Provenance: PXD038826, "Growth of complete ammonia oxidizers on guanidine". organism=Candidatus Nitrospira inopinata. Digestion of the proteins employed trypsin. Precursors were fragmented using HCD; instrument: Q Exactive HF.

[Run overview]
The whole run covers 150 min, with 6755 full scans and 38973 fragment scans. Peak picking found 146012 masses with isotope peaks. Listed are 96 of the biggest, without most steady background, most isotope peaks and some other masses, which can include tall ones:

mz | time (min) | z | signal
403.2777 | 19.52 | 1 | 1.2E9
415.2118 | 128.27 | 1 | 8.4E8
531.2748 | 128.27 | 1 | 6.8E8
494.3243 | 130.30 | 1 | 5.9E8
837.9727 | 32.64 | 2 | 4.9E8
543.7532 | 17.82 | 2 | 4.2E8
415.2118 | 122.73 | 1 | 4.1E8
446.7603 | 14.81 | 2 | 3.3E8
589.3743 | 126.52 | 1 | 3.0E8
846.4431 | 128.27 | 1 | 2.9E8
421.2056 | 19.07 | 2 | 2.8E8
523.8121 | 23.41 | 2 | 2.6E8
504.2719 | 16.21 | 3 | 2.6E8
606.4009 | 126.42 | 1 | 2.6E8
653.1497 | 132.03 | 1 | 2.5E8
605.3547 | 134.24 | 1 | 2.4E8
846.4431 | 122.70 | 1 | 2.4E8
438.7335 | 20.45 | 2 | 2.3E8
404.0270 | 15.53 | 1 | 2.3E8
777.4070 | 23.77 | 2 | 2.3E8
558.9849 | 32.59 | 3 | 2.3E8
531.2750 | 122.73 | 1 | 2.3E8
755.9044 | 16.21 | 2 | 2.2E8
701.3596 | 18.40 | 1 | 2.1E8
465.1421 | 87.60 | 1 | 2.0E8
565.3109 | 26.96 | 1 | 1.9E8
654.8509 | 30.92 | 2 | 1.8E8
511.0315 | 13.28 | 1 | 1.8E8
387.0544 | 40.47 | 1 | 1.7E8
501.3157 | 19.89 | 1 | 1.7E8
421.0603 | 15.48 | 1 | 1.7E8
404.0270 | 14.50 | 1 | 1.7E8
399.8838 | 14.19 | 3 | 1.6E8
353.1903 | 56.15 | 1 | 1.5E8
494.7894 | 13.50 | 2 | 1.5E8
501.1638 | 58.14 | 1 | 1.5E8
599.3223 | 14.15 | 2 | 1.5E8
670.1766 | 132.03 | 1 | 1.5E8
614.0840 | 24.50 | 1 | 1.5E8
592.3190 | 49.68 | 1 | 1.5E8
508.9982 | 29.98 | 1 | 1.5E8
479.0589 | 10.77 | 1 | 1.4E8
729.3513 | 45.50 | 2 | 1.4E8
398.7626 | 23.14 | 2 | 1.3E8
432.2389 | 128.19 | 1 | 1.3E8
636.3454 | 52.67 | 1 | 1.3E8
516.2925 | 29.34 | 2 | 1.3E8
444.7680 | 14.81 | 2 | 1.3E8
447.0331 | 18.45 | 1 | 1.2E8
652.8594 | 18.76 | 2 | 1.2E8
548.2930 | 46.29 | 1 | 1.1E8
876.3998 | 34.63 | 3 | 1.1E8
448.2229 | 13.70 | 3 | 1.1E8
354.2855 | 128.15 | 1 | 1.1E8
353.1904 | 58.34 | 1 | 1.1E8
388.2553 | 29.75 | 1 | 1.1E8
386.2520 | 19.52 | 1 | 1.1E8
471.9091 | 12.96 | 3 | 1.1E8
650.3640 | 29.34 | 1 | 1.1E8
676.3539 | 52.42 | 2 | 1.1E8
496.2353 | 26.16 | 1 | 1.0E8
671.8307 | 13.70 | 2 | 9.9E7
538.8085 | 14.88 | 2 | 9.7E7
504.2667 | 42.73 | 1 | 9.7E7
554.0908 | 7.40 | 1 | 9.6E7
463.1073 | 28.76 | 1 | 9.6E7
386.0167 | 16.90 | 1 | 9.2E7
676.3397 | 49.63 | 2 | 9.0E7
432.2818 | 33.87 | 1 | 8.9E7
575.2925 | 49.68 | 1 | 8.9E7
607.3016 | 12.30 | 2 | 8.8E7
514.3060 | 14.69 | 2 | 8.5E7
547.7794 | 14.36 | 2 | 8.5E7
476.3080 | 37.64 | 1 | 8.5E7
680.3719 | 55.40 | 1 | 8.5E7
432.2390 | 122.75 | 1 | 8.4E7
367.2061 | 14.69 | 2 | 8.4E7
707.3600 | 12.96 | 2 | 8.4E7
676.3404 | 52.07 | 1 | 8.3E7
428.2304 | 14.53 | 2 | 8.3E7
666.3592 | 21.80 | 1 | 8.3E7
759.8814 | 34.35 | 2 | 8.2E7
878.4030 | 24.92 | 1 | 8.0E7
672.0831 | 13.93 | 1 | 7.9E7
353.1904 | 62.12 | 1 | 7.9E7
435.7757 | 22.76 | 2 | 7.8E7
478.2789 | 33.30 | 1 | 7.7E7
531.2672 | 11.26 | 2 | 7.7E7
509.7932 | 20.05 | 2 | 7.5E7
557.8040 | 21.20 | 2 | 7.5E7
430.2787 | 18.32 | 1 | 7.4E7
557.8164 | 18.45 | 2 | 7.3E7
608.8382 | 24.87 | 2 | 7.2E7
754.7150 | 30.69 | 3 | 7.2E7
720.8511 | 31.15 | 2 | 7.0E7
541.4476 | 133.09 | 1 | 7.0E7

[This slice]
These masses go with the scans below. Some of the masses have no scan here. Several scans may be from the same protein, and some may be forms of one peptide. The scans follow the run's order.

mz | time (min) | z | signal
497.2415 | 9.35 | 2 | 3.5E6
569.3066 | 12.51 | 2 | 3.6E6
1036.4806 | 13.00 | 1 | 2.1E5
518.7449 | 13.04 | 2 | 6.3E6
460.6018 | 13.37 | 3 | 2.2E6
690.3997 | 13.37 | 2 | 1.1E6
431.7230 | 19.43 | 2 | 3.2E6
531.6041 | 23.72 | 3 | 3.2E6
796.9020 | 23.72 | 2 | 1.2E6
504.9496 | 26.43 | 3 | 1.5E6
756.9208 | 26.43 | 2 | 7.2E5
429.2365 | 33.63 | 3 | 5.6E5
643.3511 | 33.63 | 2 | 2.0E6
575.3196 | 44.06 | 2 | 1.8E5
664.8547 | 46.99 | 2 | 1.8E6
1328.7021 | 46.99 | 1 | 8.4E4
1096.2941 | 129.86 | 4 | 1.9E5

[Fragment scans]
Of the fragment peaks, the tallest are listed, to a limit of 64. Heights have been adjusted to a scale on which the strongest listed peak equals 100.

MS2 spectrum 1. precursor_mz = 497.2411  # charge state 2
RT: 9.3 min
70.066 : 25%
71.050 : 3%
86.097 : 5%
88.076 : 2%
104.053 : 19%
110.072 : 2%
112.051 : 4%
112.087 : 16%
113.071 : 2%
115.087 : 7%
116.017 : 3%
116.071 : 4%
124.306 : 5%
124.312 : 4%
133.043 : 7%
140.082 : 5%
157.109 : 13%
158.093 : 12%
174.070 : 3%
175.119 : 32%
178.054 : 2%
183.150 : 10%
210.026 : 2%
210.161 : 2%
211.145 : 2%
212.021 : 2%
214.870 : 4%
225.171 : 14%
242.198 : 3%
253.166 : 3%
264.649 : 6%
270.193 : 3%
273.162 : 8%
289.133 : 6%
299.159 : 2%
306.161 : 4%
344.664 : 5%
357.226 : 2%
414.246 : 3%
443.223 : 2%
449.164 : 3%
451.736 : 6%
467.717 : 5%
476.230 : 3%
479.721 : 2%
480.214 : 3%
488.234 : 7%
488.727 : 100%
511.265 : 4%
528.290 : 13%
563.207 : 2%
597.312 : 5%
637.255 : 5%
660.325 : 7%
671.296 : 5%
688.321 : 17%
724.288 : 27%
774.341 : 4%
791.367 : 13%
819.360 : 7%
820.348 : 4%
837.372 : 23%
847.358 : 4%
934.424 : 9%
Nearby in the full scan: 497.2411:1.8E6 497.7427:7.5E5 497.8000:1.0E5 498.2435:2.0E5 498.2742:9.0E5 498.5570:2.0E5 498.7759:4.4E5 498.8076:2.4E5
Leading candidate: RISGNC(cam)MR, almost certain, 99%
Source protein: Small ribosomal subunit protein bS18 (rpsR, A0A0S4KPX8, Candidatus Nitrospira)
Assignments: 175.12 y1+ | 306.16 y2+ | 637.26 y5+ | 724.29 y6+ | 837.37 y7+ | 270.19 b2+ | 357.23 b3+ | 414.25 b4+ | 528.29 b5+ | 264.65 b5++ | 688.32 b6+ | 344.66 b6++ | 819.36 b7+ | 157.11 y1-H2O+ | 158.09 y1-NH3+ | 289.13 y2-NH3+ | 449.16 y3-NH3+ | 563.21 y4-NH3+ | 820.35 y7-NH3+ | 253.17 b2-NH3+ | 511.27 b5-NH3+ | 671.30 b6-NH3+ | 242.20 a2+ | 660.33 a6+ | 791.37 a7+ | 488.23 p-H2O++ | 488.73 p-NH3++ | 86.10 immonium L/I | 104.05 immonium M | 112.09 immonium R-NH3 | 133.04 immonium C(cam)

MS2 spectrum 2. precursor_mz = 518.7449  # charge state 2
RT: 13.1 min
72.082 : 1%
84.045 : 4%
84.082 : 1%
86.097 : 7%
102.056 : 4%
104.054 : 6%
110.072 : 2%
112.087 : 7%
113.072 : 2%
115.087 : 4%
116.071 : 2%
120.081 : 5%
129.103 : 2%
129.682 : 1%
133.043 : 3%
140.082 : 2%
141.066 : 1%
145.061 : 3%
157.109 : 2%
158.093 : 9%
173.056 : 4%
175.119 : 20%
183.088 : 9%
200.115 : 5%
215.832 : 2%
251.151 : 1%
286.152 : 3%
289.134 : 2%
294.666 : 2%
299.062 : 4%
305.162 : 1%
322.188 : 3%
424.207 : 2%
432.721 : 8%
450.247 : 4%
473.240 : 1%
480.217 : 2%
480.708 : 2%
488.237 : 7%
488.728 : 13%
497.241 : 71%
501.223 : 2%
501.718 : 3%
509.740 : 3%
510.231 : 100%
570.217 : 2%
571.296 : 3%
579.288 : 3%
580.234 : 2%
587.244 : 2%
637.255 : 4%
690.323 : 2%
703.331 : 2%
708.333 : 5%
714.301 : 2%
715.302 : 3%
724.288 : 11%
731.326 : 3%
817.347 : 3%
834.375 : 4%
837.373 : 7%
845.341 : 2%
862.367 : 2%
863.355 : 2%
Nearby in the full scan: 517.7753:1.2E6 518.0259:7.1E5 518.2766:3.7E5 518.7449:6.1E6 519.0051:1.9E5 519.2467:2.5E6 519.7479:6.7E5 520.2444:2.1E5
Compared with scan 1, the neutral mass is about 43.01 Da heavier. The peaks in common include that scan's y1+, y5+, y6+ and y7+. Moved by the same mass, divided by the ion's charge: scan 1's b5+ to 571.30, b5++ to 286.15, b6+ to 731.33, b7+ to 862.37.
Leading candidate: (carb)-RISGNC(cam)MR, highly likely, 85%; none of these, less likely, 15%
Source protein: Small ribosomal subunit protein bS18 (rpsR, A0A0S4KPX8, Candidatus Nitrospira)
Assignments: 175.12 y1+ | 580.23 y4+ | 637.26 y5+ | 724.29 y6+ | 837.37 y7+ | 200.12 b1+ | 571.30 b5+ | 286.15 b5++ | 731.33 b6+ | 862.37 b7+ | 157.11 y1-H2O+ | 158.09 y1-NH3+ | 289.13 y2-NH3+ | 714.30 b6-NH3+ | 845.34 b7-NH3+ | 703.33 a6+ | 834.38 a7+ | 509.74 p-H2O++ | 510.23 p-NH3++ | 145.06 SG internal | 86.10 immonium L/I | 104.05 immonium M | 112.09 immonium R-NH3 | 133.04 immonium C(cam)

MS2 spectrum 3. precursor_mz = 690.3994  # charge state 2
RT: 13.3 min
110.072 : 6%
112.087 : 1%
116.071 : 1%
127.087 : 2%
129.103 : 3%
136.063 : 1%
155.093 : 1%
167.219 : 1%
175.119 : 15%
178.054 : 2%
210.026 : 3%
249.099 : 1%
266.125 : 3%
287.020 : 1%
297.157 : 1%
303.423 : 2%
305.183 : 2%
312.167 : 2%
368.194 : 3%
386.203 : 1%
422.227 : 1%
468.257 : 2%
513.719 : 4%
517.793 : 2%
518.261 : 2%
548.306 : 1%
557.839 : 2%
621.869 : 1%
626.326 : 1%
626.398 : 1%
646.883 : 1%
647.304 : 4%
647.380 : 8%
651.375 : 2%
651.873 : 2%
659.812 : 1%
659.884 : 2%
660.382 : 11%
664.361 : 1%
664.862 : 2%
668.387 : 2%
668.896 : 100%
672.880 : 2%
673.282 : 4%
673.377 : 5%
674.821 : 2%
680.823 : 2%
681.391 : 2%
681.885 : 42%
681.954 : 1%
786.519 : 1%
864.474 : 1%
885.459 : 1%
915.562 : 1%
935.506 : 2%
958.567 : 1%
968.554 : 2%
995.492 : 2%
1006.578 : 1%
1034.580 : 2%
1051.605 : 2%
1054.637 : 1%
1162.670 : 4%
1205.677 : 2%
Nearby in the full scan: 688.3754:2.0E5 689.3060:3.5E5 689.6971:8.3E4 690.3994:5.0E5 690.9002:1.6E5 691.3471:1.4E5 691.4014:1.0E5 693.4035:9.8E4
Leading candidate: HQRELTVAVK(carb)R, highly likely, 90%
Source protein: Small ribosomal subunit protein bS18 (rpsR, A0A0S4KPX8, Candidatus Nitrospira)
Assignments: 175.12 y1+ | 958.57 y8+ | 557.84 y9++ | 621.87 y10++ | 266.13 b2+ | 422.23 b3+ | 664.36 b5+ | 864.47 b7+ | 935.51 b8+ | 468.26 b8++ | 1034.58 b9+ | 517.79 b9++ | 1205.68 b10+ | 249.10 b2-NH3+ | 1006.58 a9+ | 681.39 p-H2O++ | 681.89 p-NH3++ | 110.07 immonium H | 112.09 immonium R-NH3

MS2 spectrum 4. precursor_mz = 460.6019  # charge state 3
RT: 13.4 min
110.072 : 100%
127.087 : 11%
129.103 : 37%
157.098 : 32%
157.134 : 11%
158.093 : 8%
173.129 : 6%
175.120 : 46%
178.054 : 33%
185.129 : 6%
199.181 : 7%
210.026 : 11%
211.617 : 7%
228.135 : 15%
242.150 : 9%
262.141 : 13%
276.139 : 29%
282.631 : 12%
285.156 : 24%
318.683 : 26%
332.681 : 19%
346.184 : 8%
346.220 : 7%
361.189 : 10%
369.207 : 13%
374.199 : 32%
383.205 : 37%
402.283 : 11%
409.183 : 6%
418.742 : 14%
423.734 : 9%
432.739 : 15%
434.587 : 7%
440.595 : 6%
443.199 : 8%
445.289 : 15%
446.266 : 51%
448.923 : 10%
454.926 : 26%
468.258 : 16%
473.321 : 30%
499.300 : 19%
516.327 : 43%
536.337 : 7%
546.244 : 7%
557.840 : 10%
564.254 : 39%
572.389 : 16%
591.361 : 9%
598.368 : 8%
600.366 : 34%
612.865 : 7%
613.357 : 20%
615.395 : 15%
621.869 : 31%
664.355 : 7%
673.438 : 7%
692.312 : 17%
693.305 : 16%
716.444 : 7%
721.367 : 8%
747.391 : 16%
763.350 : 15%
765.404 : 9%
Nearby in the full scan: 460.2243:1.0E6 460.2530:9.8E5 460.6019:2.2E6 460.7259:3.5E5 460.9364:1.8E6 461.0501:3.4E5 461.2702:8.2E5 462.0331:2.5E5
Same neutral mass as scan 3, in a different charge state and at about the same time. The peaks in common include scan 3's b5+, b8++, y1+, y9++ and y10++.
Leading candidate: HQRELTVAVK(carb)R, highly likely, 90%
Source protein: Small ribosomal subunit protein bS18 (rpsR, A0A0S4KPX8, Candidatus Nitrospira)
Assignments: 175.12 y1+ | 346.22 y2+ | 445.29 y3+ | 516.33 y4+ | 615.40 y5+ | 716.44 y6+ | 557.84 y9++ | 621.87 y10++ | 211.62 b3++ | 276.14 b4++ | 664.36 b5+ | 332.68 b5++ | 765.40 b6+ | 383.21 b6++ | 432.74 b7++ | 468.26 b8++ | 158.09 y1-NH3+ | 499.30 y4-NH3+ | 598.37 y5-NH3+ | 612.87 y10-H2O++ | 613.36 y10-NH3++ | 747.39 b6-H2O+ | 374.20 b6-H2O++ | 423.73 b7-H2O++ | 454.93 p-NH3+++ | 110.07 immonium H

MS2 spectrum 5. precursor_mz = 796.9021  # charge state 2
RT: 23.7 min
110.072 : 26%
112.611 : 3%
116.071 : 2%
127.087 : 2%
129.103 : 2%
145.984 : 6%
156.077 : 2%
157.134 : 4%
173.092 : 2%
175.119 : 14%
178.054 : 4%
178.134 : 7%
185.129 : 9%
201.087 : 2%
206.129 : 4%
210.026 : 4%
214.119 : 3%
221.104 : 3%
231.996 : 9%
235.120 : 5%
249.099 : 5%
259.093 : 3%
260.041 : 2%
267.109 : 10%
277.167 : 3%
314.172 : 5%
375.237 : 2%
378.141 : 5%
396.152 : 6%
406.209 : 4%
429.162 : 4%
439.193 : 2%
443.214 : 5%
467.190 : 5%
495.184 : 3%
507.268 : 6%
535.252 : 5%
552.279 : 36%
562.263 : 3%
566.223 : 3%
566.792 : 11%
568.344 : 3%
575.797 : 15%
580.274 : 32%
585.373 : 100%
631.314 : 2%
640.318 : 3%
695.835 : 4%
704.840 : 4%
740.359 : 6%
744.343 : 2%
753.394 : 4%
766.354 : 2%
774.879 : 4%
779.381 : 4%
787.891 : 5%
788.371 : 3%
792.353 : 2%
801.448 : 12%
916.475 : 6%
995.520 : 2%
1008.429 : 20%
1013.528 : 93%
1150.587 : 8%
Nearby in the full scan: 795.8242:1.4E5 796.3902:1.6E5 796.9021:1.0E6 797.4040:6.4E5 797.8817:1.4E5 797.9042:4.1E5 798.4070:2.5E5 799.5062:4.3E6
Leading candidate: LAEEHPDTDPLTVR, almost certain, 99%
Source protein: Fe-S assembly protein IscX (yfhJ, A0A0S4KM43, Candidatus Nitrospira)
Assignments: 175.12 y1+ | 375.24 y3+ | 585.37 y5+ | 801.45 y7+ | 916.48 y8+ | 1013.53 y9+ | 507.27 y9++ | 1150.59 y10+ | 575.80 y10++ | 640.32 y11++ | 704.84 y12++ | 740.36 y13++ | 185.13 b2+ | 314.17 b3+ | 443.21 b4+ | 580.27 b5+ | 792.35 b7+ | 1008.43 b9+ | 568.34 y5-NH3+ | 995.52 y9-H2O+ | 566.79 y10-H2O++ | 631.31 y11-H2O++ | 695.84 y12-H2O++ | 562.26 b5-H2O+ | 157.13 a2+ | 552.28 a5+ | 787.89 p-H2O++ | 173.09 AE-CO internal | 201.09 AE internal | 235.12 HP internal | 249.10 EH-H2O internal | 259.09 EE internal | 267.11 EH internal | 378.14 EEH-H2O internal | 396.15 EEH internal | 429.16 PDTD internal | 467.19 AEEH internal | 110.07 immonium H

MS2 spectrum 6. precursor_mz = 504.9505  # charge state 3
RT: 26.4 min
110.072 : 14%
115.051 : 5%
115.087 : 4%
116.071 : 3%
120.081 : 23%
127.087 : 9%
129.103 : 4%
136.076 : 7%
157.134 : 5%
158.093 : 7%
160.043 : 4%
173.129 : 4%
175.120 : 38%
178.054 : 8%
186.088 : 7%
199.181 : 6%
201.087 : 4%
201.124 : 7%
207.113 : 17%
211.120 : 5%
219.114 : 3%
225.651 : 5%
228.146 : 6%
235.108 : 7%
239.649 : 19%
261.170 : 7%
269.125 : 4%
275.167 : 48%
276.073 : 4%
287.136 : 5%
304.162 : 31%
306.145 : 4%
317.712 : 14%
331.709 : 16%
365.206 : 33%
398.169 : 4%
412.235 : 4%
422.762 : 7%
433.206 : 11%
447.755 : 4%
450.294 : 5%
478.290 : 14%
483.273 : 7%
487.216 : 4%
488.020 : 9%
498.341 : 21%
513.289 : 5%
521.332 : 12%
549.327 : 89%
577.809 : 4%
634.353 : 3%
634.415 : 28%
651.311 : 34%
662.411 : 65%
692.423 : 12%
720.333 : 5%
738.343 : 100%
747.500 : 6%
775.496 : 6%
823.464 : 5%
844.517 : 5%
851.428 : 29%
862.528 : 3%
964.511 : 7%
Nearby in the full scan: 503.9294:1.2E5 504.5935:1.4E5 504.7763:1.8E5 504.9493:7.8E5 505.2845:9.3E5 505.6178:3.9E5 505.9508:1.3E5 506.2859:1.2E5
Leading candidate: ARHIAIISFAEER, almost certain, 99%
Source protein: Small ribosomal subunit protein bS18 (rpsR, A0A0S4KPX8, Candidatus Nitrospira)
Assignments: 175.12 y1+ | 304.16 y2+ | 433.21 y3+ | 651.31 y5+ | 738.34 y6+ | 851.43 y7+ | 964.51 y8+ | 228.15 b2+ | 365.21 b3+ | 478.29 b4+ | 239.65 b4++ | 549.33 b5+ | 275.17 b5++ | 662.41 b6+ | 331.71 b6++ | 775.50 b7+ | 862.53 b8+ | 158.09 y1-NH3+ | 287.14 y2-NH3+ | 487.22 y4-NH3+ | 720.33 y6-H2O+ | 211.12 b2-NH3+ | 844.52 b8-H2O+ | 422.76 b8-H2O++ | 450.29 a4+ | 521.33 a5+ | 634.42 a6+ | 747.50 a7+ | 173.13 IS-CO internal | 201.09 AE internal | 201.12 IS internal | 207.11 SF-CO internal | 219.11 FA internal | 235.11 SF internal | 306.15 SFA internal | 110.07 immonium H | 120.08 immonium F

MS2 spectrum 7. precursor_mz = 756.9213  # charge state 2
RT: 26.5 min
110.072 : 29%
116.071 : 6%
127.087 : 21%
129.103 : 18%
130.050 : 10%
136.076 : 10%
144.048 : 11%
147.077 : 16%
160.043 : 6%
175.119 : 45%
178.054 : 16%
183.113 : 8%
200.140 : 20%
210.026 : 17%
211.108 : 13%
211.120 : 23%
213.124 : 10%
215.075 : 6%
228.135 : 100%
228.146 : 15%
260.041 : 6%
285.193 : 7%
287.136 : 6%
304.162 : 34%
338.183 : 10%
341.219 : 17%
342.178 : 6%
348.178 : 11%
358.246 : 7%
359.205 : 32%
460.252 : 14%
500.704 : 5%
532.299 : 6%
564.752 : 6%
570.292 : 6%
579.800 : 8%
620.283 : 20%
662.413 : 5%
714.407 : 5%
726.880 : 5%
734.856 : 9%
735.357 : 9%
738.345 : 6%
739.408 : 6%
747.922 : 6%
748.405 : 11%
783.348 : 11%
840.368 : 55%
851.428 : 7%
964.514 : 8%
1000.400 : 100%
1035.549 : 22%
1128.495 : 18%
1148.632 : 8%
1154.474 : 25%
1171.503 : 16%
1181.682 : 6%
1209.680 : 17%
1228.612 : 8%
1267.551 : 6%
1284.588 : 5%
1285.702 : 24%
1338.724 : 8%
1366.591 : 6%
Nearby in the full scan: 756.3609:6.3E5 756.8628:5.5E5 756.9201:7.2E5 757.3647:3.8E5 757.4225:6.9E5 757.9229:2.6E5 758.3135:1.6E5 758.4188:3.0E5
The same neutral mass as scan 6, in a different charge state and at about the same time. The peaks in common include that scan's b2+, b6+, y1+, y2+, y6+, y7+ and y8+.
Leading candidate: ARHIAIISFAEER, almost certain, 99%
Source protein: Small ribosomal subunit protein bS18 (rpsR, A0A0S4KPX8, Candidatus Nitrospira)
Assignments: 175.12 y1+ | 304.16 y2+ | 738.35 y6+ | 851.43 y7+ | 964.51 y8+ | 1035.55 y9+ | 1148.63 y10+ | 1285.70 y11+ | 228.15 b2+ | 662.41 b6+ | 1209.68 b11+ | 1338.72 b12+ | 287.14 y2-NH3+ | 211.12 b2-NH3+ | 348.18 b3-NH3+ | 532.30 b5-NH3+ | 1181.68 a11+ | 747.92 p-H2O++ | 748.41 p-NH3++ | 110.07 immonium H

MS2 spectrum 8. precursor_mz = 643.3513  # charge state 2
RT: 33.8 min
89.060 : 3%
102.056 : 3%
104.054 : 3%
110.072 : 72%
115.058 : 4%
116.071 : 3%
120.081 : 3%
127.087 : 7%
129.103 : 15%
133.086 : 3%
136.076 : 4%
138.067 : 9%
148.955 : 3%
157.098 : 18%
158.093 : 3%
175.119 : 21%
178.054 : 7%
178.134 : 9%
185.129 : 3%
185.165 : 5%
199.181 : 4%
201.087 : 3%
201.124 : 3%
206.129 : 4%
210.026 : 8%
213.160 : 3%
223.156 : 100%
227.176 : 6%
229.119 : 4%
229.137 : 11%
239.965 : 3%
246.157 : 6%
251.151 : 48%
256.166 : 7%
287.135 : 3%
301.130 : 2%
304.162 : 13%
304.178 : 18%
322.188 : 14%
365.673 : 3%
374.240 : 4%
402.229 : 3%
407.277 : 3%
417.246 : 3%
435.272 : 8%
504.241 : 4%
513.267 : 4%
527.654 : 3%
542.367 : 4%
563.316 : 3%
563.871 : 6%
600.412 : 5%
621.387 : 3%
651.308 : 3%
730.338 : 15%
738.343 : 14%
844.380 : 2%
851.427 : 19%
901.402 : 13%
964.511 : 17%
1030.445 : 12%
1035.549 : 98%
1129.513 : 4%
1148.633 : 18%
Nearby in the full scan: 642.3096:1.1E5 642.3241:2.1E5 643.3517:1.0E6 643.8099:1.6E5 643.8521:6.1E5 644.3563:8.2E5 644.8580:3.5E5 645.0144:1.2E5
Against scan 7, this peptide measures about 227.14 Da lighter. Shared peaks include that scan's y1+, y2+, y6+, y7+, y8+, y9+ and y10+. Moved by the same mass: that scan's b6+ to 435.27 (b4+ here).
Leading candidate: HIAIISFAEER, almost certain, 99%
Source protein: Small ribosomal subunit protein bS18 (rpsR, A0A0S4KPX8, Candidatus Nitrospira)
Assignments: 175.12 y1+ | 304.16 y2+ | 504.24 y4+ | 651.31 y5+ | 738.34 y6+ | 851.43 y7+ | 964.51 y8+ | 1035.55 y9+ | 1148.63 y10+ | 251.15 b2+ | 322.19 b3+ | 435.27 b4+ | 158.09 y1-NH3+ | 287.14 y2-NH3+ | 304.18 b3-H2O+ | 223.16 a2+ | 407.28 a4+ | 185.13 IA internal | 199.18 II-CO internal | 201.09 AE internal | 201.12 IS internal | 227.18 II internal | 102.06 immonium E | 110.07 immonium H | 120.08 immonium F

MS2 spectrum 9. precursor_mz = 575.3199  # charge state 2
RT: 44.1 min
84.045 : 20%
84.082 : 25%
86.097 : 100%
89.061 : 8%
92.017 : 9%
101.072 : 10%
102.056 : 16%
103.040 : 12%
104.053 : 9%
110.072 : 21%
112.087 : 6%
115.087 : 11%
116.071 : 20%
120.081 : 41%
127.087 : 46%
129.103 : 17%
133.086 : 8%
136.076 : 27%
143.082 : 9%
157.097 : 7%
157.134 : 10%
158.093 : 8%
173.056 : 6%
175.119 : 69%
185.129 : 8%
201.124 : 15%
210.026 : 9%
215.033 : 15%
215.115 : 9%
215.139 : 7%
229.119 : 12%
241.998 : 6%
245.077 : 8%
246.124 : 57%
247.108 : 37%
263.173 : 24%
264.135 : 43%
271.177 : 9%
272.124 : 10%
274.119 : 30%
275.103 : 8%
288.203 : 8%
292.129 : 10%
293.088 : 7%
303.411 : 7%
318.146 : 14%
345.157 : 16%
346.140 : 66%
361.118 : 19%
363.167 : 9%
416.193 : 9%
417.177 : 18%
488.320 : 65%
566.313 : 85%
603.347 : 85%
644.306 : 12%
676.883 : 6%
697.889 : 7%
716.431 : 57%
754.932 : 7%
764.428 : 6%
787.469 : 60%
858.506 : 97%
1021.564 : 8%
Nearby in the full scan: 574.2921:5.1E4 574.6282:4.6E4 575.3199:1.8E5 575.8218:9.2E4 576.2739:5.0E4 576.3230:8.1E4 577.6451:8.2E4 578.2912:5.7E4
Leading candidate: QYAALDSLLR, almost certain, 99%
Source protein: Flagellar hook-associated protein 2 (NITINOP_2270, A0A0S4KVN8, Candidatus Nitrospira)
Assignments: 175.12 y1+ | 288.20 y2+ | 488.32 y4+ | 603.35 y5+ | 716.43 y6+ | 787.47 y7+ | 858.51 y8+ | 1021.56 y9+ | 292.13 b2+ | 363.17 b3+ | 158.09 y1-NH3+ | 271.18 y2-NH3+ | 274.12 b2-H2O+ | 275.10 b2-NH3+ | 345.16 b3-H2O+ | 346.14 b3-NH3+ | 416.19 b4-H2O+ | 417.18 b4-NH3+ | 644.31 b6-H2O+ | 101.07 a1+ | 264.14 a2+ | 566.31 p-H2O++ | 115.09 AA-CO internal | 143.08 AA internal | 157.13 AL-CO internal | 185.13 AL internal | 201.12 SL internal | 229.12 LD internal | 84.05 immonium Q-NH3 | 86.10 immonium L/I | 112.09 immonium R-NH3 | 136.08 immonium Y

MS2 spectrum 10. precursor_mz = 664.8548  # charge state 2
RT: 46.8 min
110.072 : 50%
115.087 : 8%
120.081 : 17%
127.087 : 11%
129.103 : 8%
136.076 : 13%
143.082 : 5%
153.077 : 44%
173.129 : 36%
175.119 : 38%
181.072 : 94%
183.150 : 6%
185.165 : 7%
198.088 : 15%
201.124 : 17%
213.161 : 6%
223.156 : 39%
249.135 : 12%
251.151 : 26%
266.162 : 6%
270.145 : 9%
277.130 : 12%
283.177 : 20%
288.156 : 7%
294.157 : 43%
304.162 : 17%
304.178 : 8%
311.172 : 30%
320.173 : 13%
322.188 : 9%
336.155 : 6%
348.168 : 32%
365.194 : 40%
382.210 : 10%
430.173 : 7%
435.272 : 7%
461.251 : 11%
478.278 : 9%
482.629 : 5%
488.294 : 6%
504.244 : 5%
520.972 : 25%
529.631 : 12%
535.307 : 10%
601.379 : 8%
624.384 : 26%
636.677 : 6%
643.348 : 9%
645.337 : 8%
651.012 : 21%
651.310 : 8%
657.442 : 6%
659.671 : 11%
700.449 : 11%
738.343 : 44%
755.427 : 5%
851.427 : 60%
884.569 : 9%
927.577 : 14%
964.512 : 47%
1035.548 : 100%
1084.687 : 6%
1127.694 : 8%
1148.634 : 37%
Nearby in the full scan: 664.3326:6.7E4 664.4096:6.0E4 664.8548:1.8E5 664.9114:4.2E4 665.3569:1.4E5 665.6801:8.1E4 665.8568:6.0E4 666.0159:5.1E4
Against scan 8, the neutral mass is about 43.01 Da heavier. Shared peaks include scan 8's y2+, y4+, y5+, y6+, y7+, y8+, y9+ and y10+. Moved by the same mass: that scan's b2+ to 294.16, b3+ to 365.19, b4+ to 478.28.
Leading candidate: (carb)-HIAIISFAEER, highly likely, 90%
Source protein: Small ribosomal subunit protein bS18 (rpsR, A0A0S4KPX8, Candidatus Nitrospira)
Assignments: 175.12 y1+ | 304.16 y2+ | 504.24 y4+ | 651.31 y5+ | 738.34 y6+ | 851.43 y7+ | 964.51 y8+ | 1035.55 y9+ | 1148.63 y10+ | 181.07 b1+ | 294.16 b2+ | 365.19 b3+ | 478.28 b4+ | 153.08 a1+ | 266.16 a2+ | 173.13 IS-CO internal | 201.12 IS internal | 110.07 immonium H | 120.08 immonium F

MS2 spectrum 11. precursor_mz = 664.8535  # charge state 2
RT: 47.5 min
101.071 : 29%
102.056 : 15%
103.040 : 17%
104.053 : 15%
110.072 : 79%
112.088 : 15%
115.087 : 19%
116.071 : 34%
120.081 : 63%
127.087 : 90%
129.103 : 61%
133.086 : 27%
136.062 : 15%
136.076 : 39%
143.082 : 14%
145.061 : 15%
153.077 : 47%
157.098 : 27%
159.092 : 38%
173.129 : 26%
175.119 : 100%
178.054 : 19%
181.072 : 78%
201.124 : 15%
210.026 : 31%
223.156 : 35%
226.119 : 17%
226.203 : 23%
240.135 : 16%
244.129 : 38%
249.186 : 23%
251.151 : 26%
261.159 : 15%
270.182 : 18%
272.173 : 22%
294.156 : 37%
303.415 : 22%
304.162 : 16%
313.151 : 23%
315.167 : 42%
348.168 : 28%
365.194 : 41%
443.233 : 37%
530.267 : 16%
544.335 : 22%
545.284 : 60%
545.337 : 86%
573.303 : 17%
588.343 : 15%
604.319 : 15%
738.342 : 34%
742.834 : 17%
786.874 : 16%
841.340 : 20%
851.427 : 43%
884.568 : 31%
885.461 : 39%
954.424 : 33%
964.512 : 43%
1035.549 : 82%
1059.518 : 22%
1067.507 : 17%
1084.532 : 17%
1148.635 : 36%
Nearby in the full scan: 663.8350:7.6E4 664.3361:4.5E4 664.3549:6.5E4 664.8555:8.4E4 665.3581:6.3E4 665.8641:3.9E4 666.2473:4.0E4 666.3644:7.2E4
The same precursor as scan 10. Shared peaks include scan 10's b3+, y1+, y2+, y6+, y7+, y8+, y9+ and y10+.
Leading candidate: (carb)-HIAIISFAEER, highly likely, 90%
Source protein: Small ribosomal subunit protein bS18 (rpsR, A0A0S4KPX8, Candidatus Nitrospira)
Assignments: 175.12 y1+ | 304.16 y2+ | 738.34 y6+ | 851.43 y7+ | 964.51 y8+ | 1035.55 y9+ | 1148.64 y10+ | 181.07 b1+ | 294.16 b2+ | 365.19 b3+ | 153.08 a1+ | 102.06 immonium E | 110.07 immonium H | 112.09 immonium R-NH3 | 120.08 immonium F

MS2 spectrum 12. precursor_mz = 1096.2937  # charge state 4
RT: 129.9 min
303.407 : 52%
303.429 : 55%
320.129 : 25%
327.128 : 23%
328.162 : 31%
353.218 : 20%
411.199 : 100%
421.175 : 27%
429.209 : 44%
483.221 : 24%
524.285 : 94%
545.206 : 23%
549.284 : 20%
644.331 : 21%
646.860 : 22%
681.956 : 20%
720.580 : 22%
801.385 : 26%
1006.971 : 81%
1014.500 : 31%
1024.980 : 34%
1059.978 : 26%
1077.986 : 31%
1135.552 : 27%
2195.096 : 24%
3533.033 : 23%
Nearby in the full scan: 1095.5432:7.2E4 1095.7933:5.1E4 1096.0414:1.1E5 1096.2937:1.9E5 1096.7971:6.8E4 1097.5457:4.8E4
Leading candidate: no peptide assigned

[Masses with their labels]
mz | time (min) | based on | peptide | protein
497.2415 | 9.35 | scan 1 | RISGNC(cam)MR | rpsR
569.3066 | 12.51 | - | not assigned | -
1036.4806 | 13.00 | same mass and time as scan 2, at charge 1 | (carb)-RISGNC(cam)MR | rpsR
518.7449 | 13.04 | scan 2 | (carb)-RISGNC(cam)MR | rpsR
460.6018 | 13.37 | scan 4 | HQRELTVAVK(carb)R | rpsR
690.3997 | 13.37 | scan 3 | HQRELTVAVK(carb)R | rpsR
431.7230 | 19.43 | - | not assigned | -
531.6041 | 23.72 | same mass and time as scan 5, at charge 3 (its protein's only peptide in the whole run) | LAEEHPDTDPLTVR | yfhJ (rests on one peptide)
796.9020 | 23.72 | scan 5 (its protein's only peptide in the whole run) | LAEEHPDTDPLTVR | yfhJ (rests on one peptide)
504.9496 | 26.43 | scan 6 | ARHIAIISFAEER | rpsR
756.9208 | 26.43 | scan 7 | ARHIAIISFAEER | rpsR
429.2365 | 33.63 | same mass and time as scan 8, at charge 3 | HIAIISFAEER | rpsR
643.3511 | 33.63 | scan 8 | HIAIISFAEER | rpsR
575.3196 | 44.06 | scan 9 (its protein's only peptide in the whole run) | QYAALDSLLR | Flagellar hook-associated protein 2 (A0A0S4KVN8) (rests on one peptide)
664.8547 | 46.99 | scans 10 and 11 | (carb)-HIAIISFAEER | rpsR
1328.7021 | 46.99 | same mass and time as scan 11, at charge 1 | (carb)-HIAIISFAEER | rpsR
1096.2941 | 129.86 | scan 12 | not assigned | -

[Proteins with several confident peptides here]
- Scans 1, 2, 3, 4, 6, 7, 8, 10 and 11: 4 peptides of Small ribosomal subunit protein bS18 (rpsR, A0A0S4KPX8, Candidatus Nitrospira). These scans cover residues 54-85 of its 85 residues.